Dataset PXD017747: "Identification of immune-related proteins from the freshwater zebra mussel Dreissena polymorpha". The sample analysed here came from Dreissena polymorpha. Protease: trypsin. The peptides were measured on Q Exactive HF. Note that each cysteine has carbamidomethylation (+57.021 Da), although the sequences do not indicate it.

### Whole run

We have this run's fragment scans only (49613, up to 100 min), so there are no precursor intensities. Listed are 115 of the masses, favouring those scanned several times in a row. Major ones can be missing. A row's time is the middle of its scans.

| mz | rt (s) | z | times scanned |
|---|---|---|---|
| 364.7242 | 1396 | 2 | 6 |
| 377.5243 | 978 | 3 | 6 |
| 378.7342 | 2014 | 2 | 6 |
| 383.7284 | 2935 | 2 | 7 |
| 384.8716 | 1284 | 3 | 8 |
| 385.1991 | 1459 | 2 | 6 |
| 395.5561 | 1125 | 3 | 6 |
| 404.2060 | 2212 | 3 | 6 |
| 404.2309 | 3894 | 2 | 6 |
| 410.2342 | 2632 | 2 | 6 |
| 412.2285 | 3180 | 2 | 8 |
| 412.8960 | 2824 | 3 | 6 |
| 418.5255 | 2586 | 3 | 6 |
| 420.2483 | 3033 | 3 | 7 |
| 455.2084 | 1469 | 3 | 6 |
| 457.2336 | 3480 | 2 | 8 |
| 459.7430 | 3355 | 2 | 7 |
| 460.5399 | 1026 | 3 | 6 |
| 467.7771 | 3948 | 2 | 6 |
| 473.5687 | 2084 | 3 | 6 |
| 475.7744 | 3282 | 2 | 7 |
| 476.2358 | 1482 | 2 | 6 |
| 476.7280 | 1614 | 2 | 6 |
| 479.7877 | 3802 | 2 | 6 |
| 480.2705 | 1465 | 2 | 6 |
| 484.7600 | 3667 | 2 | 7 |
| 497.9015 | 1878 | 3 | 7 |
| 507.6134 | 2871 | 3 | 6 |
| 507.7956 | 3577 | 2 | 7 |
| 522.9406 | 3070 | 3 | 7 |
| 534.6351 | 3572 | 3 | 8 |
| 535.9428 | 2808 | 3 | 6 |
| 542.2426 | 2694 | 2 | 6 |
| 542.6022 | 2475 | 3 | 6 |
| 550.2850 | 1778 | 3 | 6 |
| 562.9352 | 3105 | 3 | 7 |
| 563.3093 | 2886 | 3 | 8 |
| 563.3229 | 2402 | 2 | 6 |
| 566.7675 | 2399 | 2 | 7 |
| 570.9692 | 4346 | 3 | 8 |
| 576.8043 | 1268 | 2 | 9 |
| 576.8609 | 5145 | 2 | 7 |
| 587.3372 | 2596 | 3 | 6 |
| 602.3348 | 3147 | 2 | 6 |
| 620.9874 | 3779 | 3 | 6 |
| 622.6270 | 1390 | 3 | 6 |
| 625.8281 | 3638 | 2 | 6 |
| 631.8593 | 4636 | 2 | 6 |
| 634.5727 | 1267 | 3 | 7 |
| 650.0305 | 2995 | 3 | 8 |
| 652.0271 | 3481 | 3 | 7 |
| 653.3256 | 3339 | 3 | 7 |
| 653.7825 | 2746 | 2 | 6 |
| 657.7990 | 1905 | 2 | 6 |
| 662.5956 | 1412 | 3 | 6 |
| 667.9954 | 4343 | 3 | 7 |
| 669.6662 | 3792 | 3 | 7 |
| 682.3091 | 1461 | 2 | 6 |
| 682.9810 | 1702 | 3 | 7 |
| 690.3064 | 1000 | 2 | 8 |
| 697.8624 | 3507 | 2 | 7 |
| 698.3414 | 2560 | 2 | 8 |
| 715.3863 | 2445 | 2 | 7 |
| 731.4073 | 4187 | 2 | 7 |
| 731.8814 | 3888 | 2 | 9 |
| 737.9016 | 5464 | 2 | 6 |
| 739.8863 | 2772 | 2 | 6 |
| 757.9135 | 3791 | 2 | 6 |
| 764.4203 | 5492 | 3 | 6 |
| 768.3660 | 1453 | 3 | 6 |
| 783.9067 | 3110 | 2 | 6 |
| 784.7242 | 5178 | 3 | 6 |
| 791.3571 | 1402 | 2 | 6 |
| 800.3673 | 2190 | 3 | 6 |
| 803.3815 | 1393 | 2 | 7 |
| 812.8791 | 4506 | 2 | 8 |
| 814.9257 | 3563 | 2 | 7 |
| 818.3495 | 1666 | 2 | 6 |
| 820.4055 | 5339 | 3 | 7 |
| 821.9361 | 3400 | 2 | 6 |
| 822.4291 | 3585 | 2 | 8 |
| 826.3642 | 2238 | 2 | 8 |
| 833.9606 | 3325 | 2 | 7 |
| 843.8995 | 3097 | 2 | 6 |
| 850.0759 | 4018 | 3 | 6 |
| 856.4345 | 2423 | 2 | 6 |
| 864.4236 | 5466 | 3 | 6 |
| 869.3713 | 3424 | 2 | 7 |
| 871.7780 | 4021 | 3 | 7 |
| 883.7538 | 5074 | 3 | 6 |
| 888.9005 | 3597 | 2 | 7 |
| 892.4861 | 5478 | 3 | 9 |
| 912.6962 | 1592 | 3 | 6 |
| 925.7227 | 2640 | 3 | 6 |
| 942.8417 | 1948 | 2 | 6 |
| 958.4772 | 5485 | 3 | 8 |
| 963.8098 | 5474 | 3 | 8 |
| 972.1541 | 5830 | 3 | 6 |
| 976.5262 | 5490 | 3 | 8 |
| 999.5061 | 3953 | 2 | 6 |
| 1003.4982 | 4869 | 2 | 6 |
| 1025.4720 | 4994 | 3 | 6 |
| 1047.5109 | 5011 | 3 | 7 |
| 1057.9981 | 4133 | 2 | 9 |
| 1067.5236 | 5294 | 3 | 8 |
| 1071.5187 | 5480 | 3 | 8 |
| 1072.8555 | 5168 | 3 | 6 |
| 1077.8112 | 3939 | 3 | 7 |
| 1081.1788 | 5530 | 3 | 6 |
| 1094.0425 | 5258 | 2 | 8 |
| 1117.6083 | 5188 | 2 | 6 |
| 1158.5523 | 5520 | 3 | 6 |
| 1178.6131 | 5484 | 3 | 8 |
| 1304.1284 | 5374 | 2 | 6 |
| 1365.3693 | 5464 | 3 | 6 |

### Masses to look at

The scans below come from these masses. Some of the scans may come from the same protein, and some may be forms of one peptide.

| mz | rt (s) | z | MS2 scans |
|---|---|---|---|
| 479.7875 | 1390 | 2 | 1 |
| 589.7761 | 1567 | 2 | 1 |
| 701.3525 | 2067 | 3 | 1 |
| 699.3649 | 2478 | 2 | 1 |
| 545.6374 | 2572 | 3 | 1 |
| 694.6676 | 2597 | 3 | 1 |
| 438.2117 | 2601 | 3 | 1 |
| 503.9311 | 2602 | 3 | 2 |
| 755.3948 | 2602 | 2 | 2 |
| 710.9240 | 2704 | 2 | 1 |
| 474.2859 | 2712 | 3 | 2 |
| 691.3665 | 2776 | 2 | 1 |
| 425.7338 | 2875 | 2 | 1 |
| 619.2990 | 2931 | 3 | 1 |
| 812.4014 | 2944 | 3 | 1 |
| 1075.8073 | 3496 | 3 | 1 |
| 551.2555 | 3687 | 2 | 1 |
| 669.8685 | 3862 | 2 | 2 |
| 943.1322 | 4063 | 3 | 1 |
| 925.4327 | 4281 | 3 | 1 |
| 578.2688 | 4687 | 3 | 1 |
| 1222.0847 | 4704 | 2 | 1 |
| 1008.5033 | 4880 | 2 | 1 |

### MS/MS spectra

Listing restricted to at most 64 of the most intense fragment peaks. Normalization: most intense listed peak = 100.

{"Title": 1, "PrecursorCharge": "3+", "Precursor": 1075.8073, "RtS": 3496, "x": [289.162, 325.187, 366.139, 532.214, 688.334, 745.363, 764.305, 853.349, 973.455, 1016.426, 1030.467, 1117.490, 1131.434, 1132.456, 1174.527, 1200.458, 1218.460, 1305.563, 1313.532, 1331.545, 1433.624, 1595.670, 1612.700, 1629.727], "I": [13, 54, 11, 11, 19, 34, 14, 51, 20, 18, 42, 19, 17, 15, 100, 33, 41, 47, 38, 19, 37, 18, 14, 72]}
Identified fragments: y3 (289.162), y7 (688.334), y8 (745.363), y11 (973.455), y12 (1030.467), y13 (1117.490), y14 (1174.527), y15 (1305.563), y16 (1433.624), y18 (1629.727), b5 (532.214), b8 (853.349), b9 (1016.426), b10 (1131.434), b11 (1218.460), b12 (1331.545), b14 (1595.670), y18-NH3 (1612.700), b7-H2O (764.305), b11-H2O (1200.458), b12-H2O (1313.532), internal-PVQ (325.187)
Suggested sequence: SGYHSSYAYDSIYTPVQMGSGGGNGPSSQGGR with an M+1 precursor, 99%
From: F5/8 type C domain-containing protein (DPMN_003957, A0A9D4MPW6)

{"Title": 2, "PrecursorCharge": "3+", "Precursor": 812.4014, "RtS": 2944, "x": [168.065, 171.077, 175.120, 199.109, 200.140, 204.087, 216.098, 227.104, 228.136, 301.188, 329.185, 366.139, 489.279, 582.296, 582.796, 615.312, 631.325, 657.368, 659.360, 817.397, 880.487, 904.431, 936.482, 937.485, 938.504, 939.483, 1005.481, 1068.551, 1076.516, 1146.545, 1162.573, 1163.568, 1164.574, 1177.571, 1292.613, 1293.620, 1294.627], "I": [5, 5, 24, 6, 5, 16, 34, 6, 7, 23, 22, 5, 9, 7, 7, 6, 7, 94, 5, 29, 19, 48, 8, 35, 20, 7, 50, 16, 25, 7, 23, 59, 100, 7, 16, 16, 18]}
Identified fragments: y1 (175.120), y4 (489.279), y6 (657.368), y6 2+ (329.185), y7 (817.397), y8 (904.431), y9 (1005.481), y10 (1076.516), y11 (1177.571), b8 (880.487), b10 (1068.551), internal-NL-CO (200.140), internal-NL (228.136)
Suggested sequence: KPLDQQGLGMSTTATSCPASNLR with an M+2 precursor, 90%
From: F5/8 type C domain-containing protein (DPMN_003957, A0A9D4MPW6)

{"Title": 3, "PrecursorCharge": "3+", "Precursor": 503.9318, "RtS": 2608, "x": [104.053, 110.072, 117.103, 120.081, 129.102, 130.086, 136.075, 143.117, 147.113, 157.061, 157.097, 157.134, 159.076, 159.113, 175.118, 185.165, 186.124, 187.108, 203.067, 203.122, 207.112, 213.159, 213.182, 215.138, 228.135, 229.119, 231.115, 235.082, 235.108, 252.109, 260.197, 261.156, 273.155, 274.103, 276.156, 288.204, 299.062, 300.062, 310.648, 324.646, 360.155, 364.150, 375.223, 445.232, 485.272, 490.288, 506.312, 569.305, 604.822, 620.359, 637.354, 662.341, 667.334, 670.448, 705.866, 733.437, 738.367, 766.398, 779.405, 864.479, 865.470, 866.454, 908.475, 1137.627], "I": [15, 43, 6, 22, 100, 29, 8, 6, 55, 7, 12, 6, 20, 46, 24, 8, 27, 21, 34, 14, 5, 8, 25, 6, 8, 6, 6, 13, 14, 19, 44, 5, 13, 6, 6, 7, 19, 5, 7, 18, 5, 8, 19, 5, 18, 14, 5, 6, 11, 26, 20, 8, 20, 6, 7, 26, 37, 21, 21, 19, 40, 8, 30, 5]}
Identified fragments: y1 (147.113), y2 (260.197), y4 (490.288), y5 (637.354), y6 (766.398), y7 (865.470), y10 (1137.627), y10 2+ (569.305), y11 2+ (604.822), y12 2+ (662.341), y13 2+ (705.866), b2 (187.108), y1-H2O (129.102), y1-NH3 (130.086), a2 (159.113), internal-SGK (273.155), internal-SDA (274.103), immonium F (120.081)
Suggested sequence: VSDASGKVEFTELK, 99%
From: Actin-modulator (DPMN_005511, A0A9D4MQI3)

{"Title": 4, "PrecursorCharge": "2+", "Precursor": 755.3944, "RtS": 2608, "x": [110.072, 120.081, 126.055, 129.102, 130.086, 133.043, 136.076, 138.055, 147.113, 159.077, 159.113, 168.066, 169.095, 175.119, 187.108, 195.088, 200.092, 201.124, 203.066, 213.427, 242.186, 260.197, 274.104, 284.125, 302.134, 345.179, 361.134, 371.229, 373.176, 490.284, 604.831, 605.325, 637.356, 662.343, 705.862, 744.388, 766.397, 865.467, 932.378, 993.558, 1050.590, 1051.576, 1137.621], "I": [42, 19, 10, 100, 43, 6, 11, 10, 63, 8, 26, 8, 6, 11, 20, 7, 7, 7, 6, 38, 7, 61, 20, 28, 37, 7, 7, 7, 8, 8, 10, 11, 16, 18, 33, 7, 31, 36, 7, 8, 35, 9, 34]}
Same neutral mass as scan 3, in a different charge state and at about the same time. The peaks in common include that scan's y4, y5, y6, y7, y10, y11 2+, y12 2+ and y13 2+.
Identified fragments: y1 (147.113), y2 (260.197), y4 (490.284), y5 (637.356), y6 (766.397), y7 (865.467), y8 (993.558), y9 (1050.590), y10 (1137.621), y11 2+ (604.831), y12 2+ (662.343), y13 2+ (705.862), b2 (187.108), b3 (302.134), b8 (744.388), y1-H2O (129.102), y1-NH3 (130.086), y2-H2O (242.186), y3-H2O (371.229), b2-H2O (169.095), b3-H2O (284.125), a2 (159.113), internal-AS (159.077), internal-SD (203.066), internal-SDA (274.104), internal-SDAS (361.134), immonium F (120.081)
Suggested sequence: VSDASGKVEFTELK, 99%
From: Actin-modulator (DPMN_005511, A0A9D4MQI3)

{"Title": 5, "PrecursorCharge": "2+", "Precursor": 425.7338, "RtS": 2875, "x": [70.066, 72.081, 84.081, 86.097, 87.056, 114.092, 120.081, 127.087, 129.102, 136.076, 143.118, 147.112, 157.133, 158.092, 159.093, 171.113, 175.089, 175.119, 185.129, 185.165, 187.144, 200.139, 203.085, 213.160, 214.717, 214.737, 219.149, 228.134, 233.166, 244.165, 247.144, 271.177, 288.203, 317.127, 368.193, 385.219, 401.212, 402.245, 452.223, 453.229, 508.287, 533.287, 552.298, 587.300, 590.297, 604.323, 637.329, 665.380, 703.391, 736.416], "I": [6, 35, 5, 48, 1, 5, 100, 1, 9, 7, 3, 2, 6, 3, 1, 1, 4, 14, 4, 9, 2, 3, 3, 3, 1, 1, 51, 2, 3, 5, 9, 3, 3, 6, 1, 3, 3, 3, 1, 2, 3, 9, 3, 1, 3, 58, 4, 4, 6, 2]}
Identified fragments: y1 (175.119), y2 (288.203), y3 (402.245), y4 (533.287), y5 (604.323), y6 (703.391), b2 (247.144), y1-NH3 (158.092), y2-NH3 (271.177), y3-NH3 (385.219), y5-NH3 (587.300), a2 (219.149), internal-VA-CO (143.118), internal-VA (171.113), internal-AM-CO (175.089), internal-NI-CO (200.139), internal-AM (203.085), internal-NI (228.134), internal-AMN (317.127), immonium V (72.081), immonium L/I (86.097), immonium N (87.056), immonium F (120.081)
Suggested sequence: FVAMNIR, 99%
From: Fibrinogen C-terminal domain-containing protein (DPMN_145215, A0A9D4F7Y5)

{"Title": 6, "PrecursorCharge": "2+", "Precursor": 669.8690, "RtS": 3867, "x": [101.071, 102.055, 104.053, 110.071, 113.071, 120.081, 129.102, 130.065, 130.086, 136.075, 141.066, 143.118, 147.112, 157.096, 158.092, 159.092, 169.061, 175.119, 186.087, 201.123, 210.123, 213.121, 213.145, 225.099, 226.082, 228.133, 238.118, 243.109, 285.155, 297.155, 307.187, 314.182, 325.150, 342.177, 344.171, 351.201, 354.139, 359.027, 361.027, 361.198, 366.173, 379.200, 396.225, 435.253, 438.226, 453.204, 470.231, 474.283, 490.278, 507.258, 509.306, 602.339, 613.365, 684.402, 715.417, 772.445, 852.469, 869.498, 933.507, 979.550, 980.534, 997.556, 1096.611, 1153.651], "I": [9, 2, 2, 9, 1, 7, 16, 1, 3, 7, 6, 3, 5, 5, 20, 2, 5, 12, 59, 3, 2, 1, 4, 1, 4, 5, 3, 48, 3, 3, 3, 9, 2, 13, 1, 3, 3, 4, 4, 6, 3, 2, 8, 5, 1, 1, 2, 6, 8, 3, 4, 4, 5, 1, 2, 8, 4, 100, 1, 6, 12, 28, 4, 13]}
Identified fragments: y1 (175.119), y2 (361.198), y3 (474.283), y4 (602.339), y5 (715.417), y6 (772.445), y7 (869.498), y7 2+ (435.253), y8 (997.556), y10 (1153.651), b2 (186.087), b3 (243.109), b4 (342.177), b5 (470.231), y2-NH3 (344.171), y7-NH3 (852.469), y8-NH3 (980.534), b2-NH3 (169.061), b3-H2O (225.099), b3-NH3 (226.082), b4-NH3 (325.150), b5-NH3 (453.204), a2 (158.092), a4 (314.182), internal-GV-CO (129.102), internal-GV (157.096), internal-VQ (228.133), internal-GVQ (285.155), internal-QPGL (396.225), internal-PGLQI (509.306), immonium Q (101.071), immonium W (159.092)
Suggested sequence: NAGVQPGLQIWR, 99%
From: Actin-modulator (DPMN_005511, A0A9D4MQI3)

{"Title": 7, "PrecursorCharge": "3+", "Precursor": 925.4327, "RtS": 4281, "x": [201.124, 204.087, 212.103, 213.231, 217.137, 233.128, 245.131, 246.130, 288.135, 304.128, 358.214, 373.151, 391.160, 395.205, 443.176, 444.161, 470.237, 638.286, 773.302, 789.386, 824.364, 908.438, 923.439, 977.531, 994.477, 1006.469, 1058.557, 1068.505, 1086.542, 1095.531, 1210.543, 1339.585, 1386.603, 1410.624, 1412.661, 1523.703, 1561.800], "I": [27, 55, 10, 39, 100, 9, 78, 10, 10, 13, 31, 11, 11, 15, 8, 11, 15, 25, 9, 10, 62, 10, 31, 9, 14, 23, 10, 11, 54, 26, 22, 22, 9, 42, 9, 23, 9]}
Identified fragments: y3 (395.205), y5 (638.286), y6 (824.364), y7 (923.439), y8 (994.477), y9 (1095.531), y10 (1210.543), y11 (1339.585), y12 (1410.624), y13 (1523.703), b2 (245.131), b3 (358.214), a2 (217.137)
Suggested sequence: MLLVDNN[Deamidated]GQHQIAEDTAVWNEGYR, 65% or MLLVDN[Deamidated]NGQHQIAEDTAVWNEGYR, 15%
From: F5/8 type C domain-containing protein (DPMN_003957, A0A9D4MPW6), if the peptide is right

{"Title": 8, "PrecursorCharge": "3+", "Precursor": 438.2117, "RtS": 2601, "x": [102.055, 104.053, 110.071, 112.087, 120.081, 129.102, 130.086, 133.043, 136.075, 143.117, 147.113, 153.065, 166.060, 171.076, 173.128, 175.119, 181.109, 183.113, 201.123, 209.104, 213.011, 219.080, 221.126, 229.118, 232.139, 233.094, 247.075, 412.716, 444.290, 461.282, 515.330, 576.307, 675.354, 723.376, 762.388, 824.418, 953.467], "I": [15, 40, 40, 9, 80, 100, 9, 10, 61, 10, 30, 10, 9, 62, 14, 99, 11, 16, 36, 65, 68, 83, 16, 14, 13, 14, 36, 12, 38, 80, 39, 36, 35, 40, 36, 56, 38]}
Identified fragments: y1 (175.119), y4 (461.282), y5 (576.307), y6 (723.376), y7 (824.418), y7 2+ (412.716), y8 (953.467), b2 (229.118), a2 (201.123), immonium E (102.055), immonium M (104.053), immonium R-NH3 (112.087), immonium F (120.081)
Suggested sequence: IDMETFDGTKR, 99%
From: a variant or close relative of Fibrinogen C-terminal domain-containing protein (DPMN_145215, A0A9D4F7Y5)

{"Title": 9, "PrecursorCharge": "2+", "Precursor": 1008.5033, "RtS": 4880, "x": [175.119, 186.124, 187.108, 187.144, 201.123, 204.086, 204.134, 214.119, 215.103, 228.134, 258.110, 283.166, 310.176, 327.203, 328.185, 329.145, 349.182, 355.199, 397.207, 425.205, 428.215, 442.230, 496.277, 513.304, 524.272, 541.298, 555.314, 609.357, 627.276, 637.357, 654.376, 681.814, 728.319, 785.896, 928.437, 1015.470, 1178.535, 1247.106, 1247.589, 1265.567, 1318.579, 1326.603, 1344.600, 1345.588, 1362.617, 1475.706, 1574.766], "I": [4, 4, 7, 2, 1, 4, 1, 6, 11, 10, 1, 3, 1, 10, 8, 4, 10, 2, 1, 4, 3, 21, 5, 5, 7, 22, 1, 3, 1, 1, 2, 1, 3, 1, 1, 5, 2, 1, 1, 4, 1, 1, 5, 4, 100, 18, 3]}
Identified fragments: y1 (175.119), y3 (349.182), y5 (627.276), y6 (728.319), y8 (928.437), y9 (1015.470), y10 (1178.535), y11 (1265.567), y12 (1362.617), y12 2+ (681.814), y13 (1475.706), y14 (1574.766), b2 (215.103), b3 (328.185), b4 (442.230), b5 (541.298), b6 (654.376), y12-H2O (1344.600), y12-NH3 (1345.588), b3-H2O (310.176), b4-NH3 (425.205), b5-NH3 (524.272), b6-NH3 (637.357), a2 (187.108), a5 (513.304), internal-NV-CO (186.124), internal-SL (201.123), internal-NV (214.119), internal-LN (228.134), internal-VLN (327.203)
Suggested sequence: DVLNVIPSYSSLTYDSSR, 99%
From: F5/8 type C domain-containing protein (DPMN_003957, A0A9D4MPW6)

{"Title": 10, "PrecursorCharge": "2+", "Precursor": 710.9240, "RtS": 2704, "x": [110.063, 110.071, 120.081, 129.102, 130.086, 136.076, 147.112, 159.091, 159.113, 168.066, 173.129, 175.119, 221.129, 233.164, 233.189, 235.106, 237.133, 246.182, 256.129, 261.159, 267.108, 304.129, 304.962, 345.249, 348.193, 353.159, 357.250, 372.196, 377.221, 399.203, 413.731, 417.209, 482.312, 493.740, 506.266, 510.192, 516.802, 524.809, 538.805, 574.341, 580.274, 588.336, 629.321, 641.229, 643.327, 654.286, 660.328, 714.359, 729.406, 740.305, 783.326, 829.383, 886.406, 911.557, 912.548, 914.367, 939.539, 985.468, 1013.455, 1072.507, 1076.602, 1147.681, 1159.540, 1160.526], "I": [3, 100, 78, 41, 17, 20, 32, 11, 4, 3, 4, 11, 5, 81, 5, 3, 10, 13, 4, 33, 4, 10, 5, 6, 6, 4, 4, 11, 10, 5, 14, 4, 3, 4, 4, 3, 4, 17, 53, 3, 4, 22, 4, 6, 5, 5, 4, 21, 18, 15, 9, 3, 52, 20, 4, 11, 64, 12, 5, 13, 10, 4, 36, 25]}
Identified fragments: y1 (147.112), y2 (246.182), y3 (345.249), y4 (482.312), b3 (372.196), b6 (729.406), b7 2+ (413.731), b8 (939.539), b9 (1076.602), b9 2+ (538.805), b10 2+ (588.336), y1-H2O (129.102), y1-NH3 (130.086), internal-FL-CO (233.164), internal-HV (237.133), internal-FL (261.159), immonium H (110.071), immonium F (120.081)
Suggested sequence: TNRPFLPIHVVK, 99%
From: Actin-modulator (DPMN_005511, A0A9D4MQI3)

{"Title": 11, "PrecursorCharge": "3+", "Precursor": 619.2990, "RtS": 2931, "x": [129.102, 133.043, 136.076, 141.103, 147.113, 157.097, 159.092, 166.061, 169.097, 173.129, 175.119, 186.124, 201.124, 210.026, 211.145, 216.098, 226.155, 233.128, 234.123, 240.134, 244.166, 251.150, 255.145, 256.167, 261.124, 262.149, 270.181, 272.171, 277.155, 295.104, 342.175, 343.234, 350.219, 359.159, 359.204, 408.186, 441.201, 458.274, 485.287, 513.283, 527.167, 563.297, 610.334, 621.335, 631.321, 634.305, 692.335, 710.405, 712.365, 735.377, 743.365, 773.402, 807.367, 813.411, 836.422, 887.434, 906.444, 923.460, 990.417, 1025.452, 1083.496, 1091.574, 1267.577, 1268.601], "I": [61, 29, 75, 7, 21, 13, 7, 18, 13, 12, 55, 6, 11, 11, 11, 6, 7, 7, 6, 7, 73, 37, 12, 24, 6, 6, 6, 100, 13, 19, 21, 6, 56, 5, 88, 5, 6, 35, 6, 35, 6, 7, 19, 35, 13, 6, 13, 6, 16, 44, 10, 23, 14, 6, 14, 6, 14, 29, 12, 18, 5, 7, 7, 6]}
Identified fragments: y1 (175.119), y2 (262.149), y3 (359.204), y4 (458.274), y5 (621.335), y6 (735.377), y7 (836.422), y8 (923.460), y9 (1083.496), b2 (251.150), b3 (350.219), b4 (513.283), b5 (610.334), b6 (773.402), y3-NH3 (342.175), y8-NH3 (906.444), a4 (485.287), internal-TN (216.098), internal-YP-CO (233.128), internal-YP (261.124), immonium C(cam) (133.043), immonium Y (136.076)
Suggested sequence: IHVYPYCSTNYVPSR, 99%
From: F5/8 type C domain-containing protein (DPMN_003957, A0A9D4MPW6)

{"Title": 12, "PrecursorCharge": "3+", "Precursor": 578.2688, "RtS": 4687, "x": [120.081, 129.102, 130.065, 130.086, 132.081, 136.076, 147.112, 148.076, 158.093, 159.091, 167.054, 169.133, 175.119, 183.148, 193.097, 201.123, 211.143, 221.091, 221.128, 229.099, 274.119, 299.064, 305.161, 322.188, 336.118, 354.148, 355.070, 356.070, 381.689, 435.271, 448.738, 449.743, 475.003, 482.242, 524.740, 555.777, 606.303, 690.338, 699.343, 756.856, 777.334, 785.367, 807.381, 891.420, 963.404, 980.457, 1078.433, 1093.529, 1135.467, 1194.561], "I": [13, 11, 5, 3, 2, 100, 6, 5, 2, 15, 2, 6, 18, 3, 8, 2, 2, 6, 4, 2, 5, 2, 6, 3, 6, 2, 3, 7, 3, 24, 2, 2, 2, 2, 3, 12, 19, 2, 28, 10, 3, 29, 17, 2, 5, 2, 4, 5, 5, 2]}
Identified fragments: y1 (175.119), y2 (322.188), y3 (435.271), y6 (807.381), y7 2+ (482.242), y8 2+ (555.777), y9 2+ (606.303), y10 2+ (699.343), y11 2+ (756.856), y12 2+ (785.367), b2 (221.091), b3 (336.118), y1-NH3 (158.093), y2-NH3 (305.161), y8-NH3 (1093.529), y9-NH3 (1194.561), y10-H2O 2+ (690.338), a2 (193.097), immonium F (120.081), immonium Y (136.076), immonium W (159.091)
Suggested sequence: YGDWTFRPCDIFR, 99%
From: F5/8 type C domain-containing protein (DPMN_003957, A0A9D4MPW6)

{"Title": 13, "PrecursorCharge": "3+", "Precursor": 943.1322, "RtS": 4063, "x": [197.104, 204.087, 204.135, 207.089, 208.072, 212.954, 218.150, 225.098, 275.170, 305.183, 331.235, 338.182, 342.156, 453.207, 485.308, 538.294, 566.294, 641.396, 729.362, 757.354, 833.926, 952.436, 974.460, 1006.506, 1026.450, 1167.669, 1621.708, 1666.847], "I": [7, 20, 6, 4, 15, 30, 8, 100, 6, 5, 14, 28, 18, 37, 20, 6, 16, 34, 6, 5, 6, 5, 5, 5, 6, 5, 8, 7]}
Identified fragments: y2 (218.150), y3 (331.235), y7 (641.396), y12 (1167.669), y17 (1666.847), y17 2+ (833.926), b2 (225.098), b3 (338.182), b4 (453.207), b5 (566.294), b6 (729.362), b9 (974.460), b2-H2O (207.089), a2 (197.104)
Suggested sequence: SHIDIYSASWGPDDDGRVVDGPGVLAK with an M+1 precursor, 90%
From: Uncharacterized protein (DPMN_111480, A0A9D4KEL7)

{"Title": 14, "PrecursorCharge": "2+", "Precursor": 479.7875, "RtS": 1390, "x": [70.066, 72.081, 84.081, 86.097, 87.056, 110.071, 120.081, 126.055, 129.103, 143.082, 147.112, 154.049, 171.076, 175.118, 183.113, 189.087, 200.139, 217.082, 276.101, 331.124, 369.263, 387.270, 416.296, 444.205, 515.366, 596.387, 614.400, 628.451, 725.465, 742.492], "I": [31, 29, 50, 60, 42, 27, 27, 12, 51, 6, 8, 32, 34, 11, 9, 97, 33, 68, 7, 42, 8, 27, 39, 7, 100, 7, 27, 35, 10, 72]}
Identified fragments: y1 (147.112), y3 (416.296), y4 (515.366), y5 (628.451), y6 (742.492), b2 (217.082), b3 (331.124), b4 (444.205), y1-H2O (129.103), y6-NH3 (725.465), a2 (189.087), internal-VLR (369.263), immonium V (72.081), immonium K-NH3 (84.081), immonium L/I (86.097), immonium N (87.056)
Suggested sequence: SENIVLRK, 99%
From: Fibrinogen C-terminal domain-containing protein (DPMN_145215, A0A9D4F7Y5)

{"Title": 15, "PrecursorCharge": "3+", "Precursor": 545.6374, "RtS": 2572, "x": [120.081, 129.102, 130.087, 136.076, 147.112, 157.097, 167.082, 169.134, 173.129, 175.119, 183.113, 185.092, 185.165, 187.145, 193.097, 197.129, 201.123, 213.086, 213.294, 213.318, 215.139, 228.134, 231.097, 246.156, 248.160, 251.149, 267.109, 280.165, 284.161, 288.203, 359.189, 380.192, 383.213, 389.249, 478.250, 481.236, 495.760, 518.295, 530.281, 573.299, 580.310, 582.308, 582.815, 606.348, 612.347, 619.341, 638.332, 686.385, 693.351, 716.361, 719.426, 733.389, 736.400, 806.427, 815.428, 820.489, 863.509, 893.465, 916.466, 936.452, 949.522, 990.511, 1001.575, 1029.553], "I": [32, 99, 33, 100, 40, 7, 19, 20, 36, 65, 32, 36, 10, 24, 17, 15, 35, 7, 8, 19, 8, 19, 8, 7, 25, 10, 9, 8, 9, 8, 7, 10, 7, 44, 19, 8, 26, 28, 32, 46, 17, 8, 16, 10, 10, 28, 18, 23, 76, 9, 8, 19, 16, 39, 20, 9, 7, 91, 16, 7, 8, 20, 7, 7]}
Identified fragments: no ion series assigned
Suggested sequence: unidentified

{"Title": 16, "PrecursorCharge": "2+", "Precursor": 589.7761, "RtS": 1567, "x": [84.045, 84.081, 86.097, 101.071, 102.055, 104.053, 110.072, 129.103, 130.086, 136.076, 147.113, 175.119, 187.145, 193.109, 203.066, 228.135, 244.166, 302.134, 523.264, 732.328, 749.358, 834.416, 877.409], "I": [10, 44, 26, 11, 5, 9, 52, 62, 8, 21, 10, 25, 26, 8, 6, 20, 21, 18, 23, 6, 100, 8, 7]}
Identified fragments: y1 (175.119), y4 (523.264), y6 (749.358), y7 (877.409), b2 (203.066), b3 (302.134), y6-NH3 (732.328), immonium E-H2O (84.045), immonium Q (101.071), immonium E (102.055), immonium Y (136.076)
Suggested sequence: SDVQPEAYNR, 90%
From: F5/8 type C domain-containing protein (DPMN_003957, A0A9D4MPW6)

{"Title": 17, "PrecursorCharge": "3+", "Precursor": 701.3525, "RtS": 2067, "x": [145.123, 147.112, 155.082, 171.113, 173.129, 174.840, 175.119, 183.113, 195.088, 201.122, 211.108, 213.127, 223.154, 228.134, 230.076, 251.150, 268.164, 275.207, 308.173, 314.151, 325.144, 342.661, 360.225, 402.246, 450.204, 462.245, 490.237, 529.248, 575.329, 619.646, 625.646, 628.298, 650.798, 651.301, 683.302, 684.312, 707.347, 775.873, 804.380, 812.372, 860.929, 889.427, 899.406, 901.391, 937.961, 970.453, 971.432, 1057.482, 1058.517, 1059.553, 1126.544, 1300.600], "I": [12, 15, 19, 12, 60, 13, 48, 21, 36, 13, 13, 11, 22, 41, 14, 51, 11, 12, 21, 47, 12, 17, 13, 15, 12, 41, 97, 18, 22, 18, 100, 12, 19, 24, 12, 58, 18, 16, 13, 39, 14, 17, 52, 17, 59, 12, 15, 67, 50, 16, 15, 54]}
Identified fragments: y1 (175.119), y6 (490.237), y7 2+ (314.151), y8 (684.312), y8 2+ (342.661), y10 (812.372), y11 (899.406), y11 2+ (450.204), y12 (970.453), y13 (1057.482), y13 2+ (529.248), y16 (1300.600), y16 2+ (650.798), y17 2+ (707.347), y18 2+ (775.873), y19 2+ (804.380), y20 2+ (860.929), y21 2+ (889.427), y22 2+ (937.961), y22 3+ (625.646), b2 (228.134), b2-NH3 (211.108), internal-PG (155.082), internal-GL (171.113), internal-GH (195.088), internal-HI-CO (223.154), internal-HI (251.150), internal-PGL (268.164), internal-LGH (308.173), internal-PGLGH (462.245), internal-PGLGHI (575.329), y16 2+ 13C (651.301)
Suggested sequence: INPGLGHIGSVSASGAGHGGSGGR, 99%
From: F5/8 type C domain-containing protein (DPMN_003957, A0A9D4MPW6)

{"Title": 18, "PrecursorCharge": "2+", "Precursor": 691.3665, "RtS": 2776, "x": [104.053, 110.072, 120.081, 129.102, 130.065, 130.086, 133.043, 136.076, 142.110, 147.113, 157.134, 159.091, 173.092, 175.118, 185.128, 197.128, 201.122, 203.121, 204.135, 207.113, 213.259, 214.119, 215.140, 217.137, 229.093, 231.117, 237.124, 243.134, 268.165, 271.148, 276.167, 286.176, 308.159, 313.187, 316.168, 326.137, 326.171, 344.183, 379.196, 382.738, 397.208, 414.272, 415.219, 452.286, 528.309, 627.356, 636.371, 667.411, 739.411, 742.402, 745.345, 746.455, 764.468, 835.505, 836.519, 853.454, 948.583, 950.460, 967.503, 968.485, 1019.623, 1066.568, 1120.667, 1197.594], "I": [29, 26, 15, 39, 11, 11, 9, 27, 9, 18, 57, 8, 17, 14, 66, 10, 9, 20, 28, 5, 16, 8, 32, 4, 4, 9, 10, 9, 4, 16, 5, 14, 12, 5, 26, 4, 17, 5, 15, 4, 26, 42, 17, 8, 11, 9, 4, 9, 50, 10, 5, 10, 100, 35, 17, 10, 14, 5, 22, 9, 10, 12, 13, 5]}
Identified fragments: y1 (147.113), y2 (204.135), y4 (414.272), y5 (528.309), y7 (739.411), y8 (853.454), y9 (967.503), y10 (1066.568), y11 (1197.594), b2 (185.128), b3 (316.168), y1-H2O (129.102), y1-NH3 (130.086), b9-H2O (950.460), a2 (157.134), internal-PIG (268.165), immonium M (104.053)
Suggested sequence: AIMVNNPNNPIGK, 99%
From: Aminotransferase class I/classII large domain-containing protein (DPMN_152896, A0A9D4FMR8)

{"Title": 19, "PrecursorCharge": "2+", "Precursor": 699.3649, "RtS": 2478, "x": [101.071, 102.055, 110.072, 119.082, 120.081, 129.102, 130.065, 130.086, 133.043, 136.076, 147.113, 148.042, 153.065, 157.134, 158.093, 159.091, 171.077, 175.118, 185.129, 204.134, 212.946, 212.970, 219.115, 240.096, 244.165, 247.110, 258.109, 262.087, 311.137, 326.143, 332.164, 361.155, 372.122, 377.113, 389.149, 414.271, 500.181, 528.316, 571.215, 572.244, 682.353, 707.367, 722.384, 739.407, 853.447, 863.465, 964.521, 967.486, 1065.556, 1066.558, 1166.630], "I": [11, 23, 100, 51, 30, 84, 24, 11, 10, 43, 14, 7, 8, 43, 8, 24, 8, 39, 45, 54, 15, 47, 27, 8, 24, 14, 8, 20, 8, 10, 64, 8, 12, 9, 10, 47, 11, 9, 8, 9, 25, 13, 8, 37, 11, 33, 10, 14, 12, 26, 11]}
Relative to scan 18, the neutral mass is about 16.00 Da heavier. Recurring here: that scan's y1, y2, y4, y5, y7, y8, y9 and y10. Moved by the same mass: that scan's b3 to 332.164.
Identified fragments: y1 (147.113), y2 (204.134), y4 (414.271), y5 (528.316), y7 (739.407), y8 (853.447), y9 (967.486), y10 (1066.558), b2 (185.129), b3 (332.164), y1-H2O (129.102), y1-NH3 (130.086), y7-NH3 (722.384), a2 (157.134), internal-NNP (326.143), internal-M[Oxidation]VN (361.155)
Suggested sequence: AIM[Oxidation]VNNPNNPIGK, 99%
From: Aminotransferase class I/classII large domain-containing protein (DPMN_152896, A0A9D4FMR8)

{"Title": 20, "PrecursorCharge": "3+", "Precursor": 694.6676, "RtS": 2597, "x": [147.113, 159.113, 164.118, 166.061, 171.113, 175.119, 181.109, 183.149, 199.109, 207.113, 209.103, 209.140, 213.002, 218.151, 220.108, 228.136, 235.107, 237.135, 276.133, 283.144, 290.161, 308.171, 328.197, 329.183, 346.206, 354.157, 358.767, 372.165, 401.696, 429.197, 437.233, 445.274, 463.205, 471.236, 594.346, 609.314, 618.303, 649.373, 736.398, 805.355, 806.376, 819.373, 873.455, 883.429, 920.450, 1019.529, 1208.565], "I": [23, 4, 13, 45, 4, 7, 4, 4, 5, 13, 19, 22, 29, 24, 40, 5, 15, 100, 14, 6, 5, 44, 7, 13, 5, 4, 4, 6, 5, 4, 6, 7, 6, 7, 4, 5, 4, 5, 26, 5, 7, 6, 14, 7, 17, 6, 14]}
Identified fragments: y1 (147.113), y2 (218.151), y3 (346.206), y4 (445.274), y6 (649.373), y7 (736.398), y8 (873.455), y8 2+ (437.233), y11 (1208.565), y14 2+ (806.376), b2 (237.135), b3 (308.171), b4 (471.236), b5 (618.303), b14 2+ (819.373), y3-H2O (328.197), y3-NH3 (329.183), b3-H2O (290.161), b7-NH3 2+ (429.197), a2 (209.140), internal-HA-CO (181.109), internal-AY-CO (207.113), internal-HA (209.103), internal-VQ (228.136), internal-AY (235.107), internal-FQ (276.133), internal-HAY (372.165)
Suggested sequence: VHAYFQQGDYHSGFVQAK, 99%
From: F5/8 type C domain-containing protein (DPMN_003957, A0A9D4MPW6)

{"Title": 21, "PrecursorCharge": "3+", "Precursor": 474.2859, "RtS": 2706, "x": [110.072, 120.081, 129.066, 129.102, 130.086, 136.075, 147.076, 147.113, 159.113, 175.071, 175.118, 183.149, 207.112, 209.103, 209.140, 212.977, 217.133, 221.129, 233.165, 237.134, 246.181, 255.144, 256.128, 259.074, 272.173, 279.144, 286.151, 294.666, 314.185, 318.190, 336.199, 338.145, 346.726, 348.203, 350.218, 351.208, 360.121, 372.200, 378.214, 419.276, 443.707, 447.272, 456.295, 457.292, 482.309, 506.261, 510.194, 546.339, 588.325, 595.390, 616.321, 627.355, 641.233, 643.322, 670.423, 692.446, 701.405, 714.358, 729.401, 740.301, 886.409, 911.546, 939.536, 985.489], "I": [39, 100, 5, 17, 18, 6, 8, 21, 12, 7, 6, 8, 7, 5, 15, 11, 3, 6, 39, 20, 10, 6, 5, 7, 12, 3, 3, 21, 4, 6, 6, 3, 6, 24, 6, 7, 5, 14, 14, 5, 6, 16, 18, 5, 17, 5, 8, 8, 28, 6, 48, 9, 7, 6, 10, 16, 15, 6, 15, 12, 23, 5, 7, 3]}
Same neutral mass as scan 10, at another charge and at about the same time. The peaks in common include that scan's b3, b6, b8, y1, y2 and y4.
Identified fragments: y1 (147.113), y2 (246.181), y4 (482.309), y5 (595.390), y6 (692.446), y6 2+ (346.726), b3 (372.200), b5 (616.321), b6 (729.401), b8 (939.536), y1-H2O (129.102), y1-NH3 (130.086), a5 (588.325), a6 (701.405), a8 (911.546), internal-PIH (348.203), internal-IHV (350.218), internal-PIHV (447.272), internal-PIHVV (546.339), immonium H (110.072), immonium F (120.081)
Suggested sequence: TNRPFLPIHVVK, 99%
From: Actin-modulator (DPMN_005511, A0A9D4MQI3)

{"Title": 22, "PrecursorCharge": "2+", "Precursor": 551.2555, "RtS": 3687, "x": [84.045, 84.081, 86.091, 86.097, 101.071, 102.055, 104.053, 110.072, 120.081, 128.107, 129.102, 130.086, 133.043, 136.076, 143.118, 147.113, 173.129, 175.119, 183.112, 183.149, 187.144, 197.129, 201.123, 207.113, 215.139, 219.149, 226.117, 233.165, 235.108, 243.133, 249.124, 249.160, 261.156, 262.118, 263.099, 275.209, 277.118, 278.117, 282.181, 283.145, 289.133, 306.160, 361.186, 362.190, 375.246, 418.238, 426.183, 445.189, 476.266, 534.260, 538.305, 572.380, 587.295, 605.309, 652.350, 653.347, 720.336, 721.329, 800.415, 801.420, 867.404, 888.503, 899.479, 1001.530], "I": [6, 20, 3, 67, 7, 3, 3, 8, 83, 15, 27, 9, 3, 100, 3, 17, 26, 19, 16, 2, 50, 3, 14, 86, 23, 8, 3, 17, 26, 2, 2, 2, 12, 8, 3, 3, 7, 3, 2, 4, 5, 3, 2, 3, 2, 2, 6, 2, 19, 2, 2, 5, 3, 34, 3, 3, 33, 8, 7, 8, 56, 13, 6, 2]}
Identified fragments: y1 (175.119), y2 (306.160), y4 (476.266), y5 (605.309), y6 (720.336), y7 (867.404), b2 (235.108), y2-NH3 (289.133), y5-H2O (587.295), a2 (207.113), immonium E-H2O (84.045), immonium L/I (86.097), immonium E (102.055), immonium M (104.053), immonium F (120.081), immonium Y (136.076)
Suggested sequence: AYFDEGLMR, 99%
From: Fibrinogen C-terminal domain-containing protein (DPMN_145215, A0A9D4F7Y5)

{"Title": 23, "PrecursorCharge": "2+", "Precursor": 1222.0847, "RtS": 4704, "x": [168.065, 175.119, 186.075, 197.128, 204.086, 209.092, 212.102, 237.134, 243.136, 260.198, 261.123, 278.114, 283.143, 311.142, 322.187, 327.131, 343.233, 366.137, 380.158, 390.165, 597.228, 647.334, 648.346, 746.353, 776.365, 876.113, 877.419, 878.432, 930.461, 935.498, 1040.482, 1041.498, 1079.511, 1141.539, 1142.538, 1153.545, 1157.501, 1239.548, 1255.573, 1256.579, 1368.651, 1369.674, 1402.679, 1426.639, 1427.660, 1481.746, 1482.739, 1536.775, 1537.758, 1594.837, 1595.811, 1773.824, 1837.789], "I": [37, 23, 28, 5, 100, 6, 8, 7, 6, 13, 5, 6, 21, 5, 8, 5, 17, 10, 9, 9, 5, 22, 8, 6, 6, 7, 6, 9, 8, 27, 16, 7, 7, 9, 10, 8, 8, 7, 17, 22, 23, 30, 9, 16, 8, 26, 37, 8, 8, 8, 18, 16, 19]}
Identified fragments: y2 (260.198), y7 (647.334), y8 (776.365), y9 (877.419), y10 (1040.482), y11 (1141.539), y12 (1255.573), y13 (1368.651), y14 (1481.746), y15 (1594.837), b2 (311.142), b5 (597.228), a2 (283.143), y11 13C (1142.538), y12 13C (1256.579), y14 13C (1482.739)
Suggested sequence: FYNGDSYIILNTYTEGGSADLK with an M+2 precursor, 99%
From: Actin-modulator (DPMN_005511, A0A9D4MQI3)

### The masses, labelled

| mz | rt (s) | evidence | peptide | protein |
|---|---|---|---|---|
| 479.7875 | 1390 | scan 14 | SENIVLRK | Fibrinogen C-terminal domain-containing protein (A0A9D4F7Y5) |
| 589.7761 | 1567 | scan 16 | SDVQPEAYNR | F5/8 type C domain-containing protein (A0A9D4MPW6) |
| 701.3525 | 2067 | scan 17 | INPGLGHIGSVSASGAGHGGSGGR | F5/8 type C domain-containing protein (A0A9D4MPW6) |
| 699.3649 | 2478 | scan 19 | AIM[Oxidation]VNNPNNPIGK | Aminotransferase class I/classII large domain-containing protein (A0A9D4FMR8) |
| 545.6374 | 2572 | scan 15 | not assigned | - |
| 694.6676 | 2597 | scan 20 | VHAYFQQGDYHSGFVQAK | F5/8 type C domain-containing protein (A0A9D4MPW6) |
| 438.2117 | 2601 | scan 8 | IDMETFDGTKR | a variant or close relative of Fibrinogen C-terminal domain-containing protein (A0A9D4F7Y5) |
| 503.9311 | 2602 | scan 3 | VSDASGKVEFTELK | Actin-modulator (A0A9D4MQI3) |
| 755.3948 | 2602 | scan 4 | VSDASGKVEFTELK | Actin-modulator (A0A9D4MQI3) |
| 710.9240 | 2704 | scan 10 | TNRPFLPIHVVK | Actin-modulator (A0A9D4MQI3) |
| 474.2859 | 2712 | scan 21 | TNRPFLPIHVVK | Actin-modulator (A0A9D4MQI3) |
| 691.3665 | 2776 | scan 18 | AIMVNNPNNPIGK | Aminotransferase class I/classII large domain-containing protein (A0A9D4FMR8) |
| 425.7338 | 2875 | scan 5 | FVAMNIR | Fibrinogen C-terminal domain-containing protein (A0A9D4F7Y5) |
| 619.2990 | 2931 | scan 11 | IHVYPYCSTNYVPSR | F5/8 type C domain-containing protein (A0A9D4MPW6) |
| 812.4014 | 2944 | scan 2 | KPLDQQGLGMSTTATSCPASNLR with an M+2 precursor | F5/8 type C domain-containing protein (A0A9D4MPW6) |
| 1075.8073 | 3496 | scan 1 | SGYHSSYAYDSIYTPVQMGSGGGNGPSSQGGR with an M+1 precursor | F5/8 type C domain-containing protein (A0A9D4MPW6) |
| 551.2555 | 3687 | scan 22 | AYFDEGLMR | Fibrinogen C-terminal domain-containing protein (A0A9D4F7Y5) |
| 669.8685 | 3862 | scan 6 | NAGVQPGLQIWR | Actin-modulator (A0A9D4MQI3) |
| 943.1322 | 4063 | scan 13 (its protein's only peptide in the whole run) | SHIDIYSASWGPDDDGRVVDGPGVLAK with an M+1 precursor | Uncharacterized protein (A0A9D4KEL7) (rests on one peptide) |
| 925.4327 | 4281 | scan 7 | MLLVDNN[Deamidated]GQHQIAEDTAVWNEGYR (uncertain) | F5/8 type C domain-containing protein (A0A9D4MPW6), if the peptide is right |
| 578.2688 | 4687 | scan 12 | YGDWTFRPCDIFR | F5/8 type C domain-containing protein (A0A9D4MPW6) |
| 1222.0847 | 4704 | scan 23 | FYNGDSYIILNTYTEGGSADLK with an M+2 precursor | Actin-modulator (A0A9D4MQI3) |
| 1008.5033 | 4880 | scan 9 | DVLNVIPSYSSLTYDSSR | F5/8 type C domain-containing protein (A0A9D4MPW6) |

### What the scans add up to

- Scans 1, 2, 9, 11, 12, 16, 17 and 20: 8 peptides of F5/8 type C domain-containing protein (DPMN_003957, A0A9D4MPW6). These scans cover residues 709-721, 1146-1163, 1312-1334, 2256-2279, 2915-2932, 4610-4641, 4805-4814 and 4868-4882 of its 4935 residues. Scan 7 may belong here too.
- Scans 3, 4, 6, 10, 21 and 23: 4 peptides of Actin-modulator (DPMN_005511, A0A9D4MQI3). These scans cover residues 103-114, 131-152, 339-352 and 402-413 of its 427 residues.
- Scans 5, 8, 14 and 22: 4 peptides of Fibrinogen C-terminal domain-containing protein (DPMN_145215, A0A9D4F7Y5) or of its close relatives.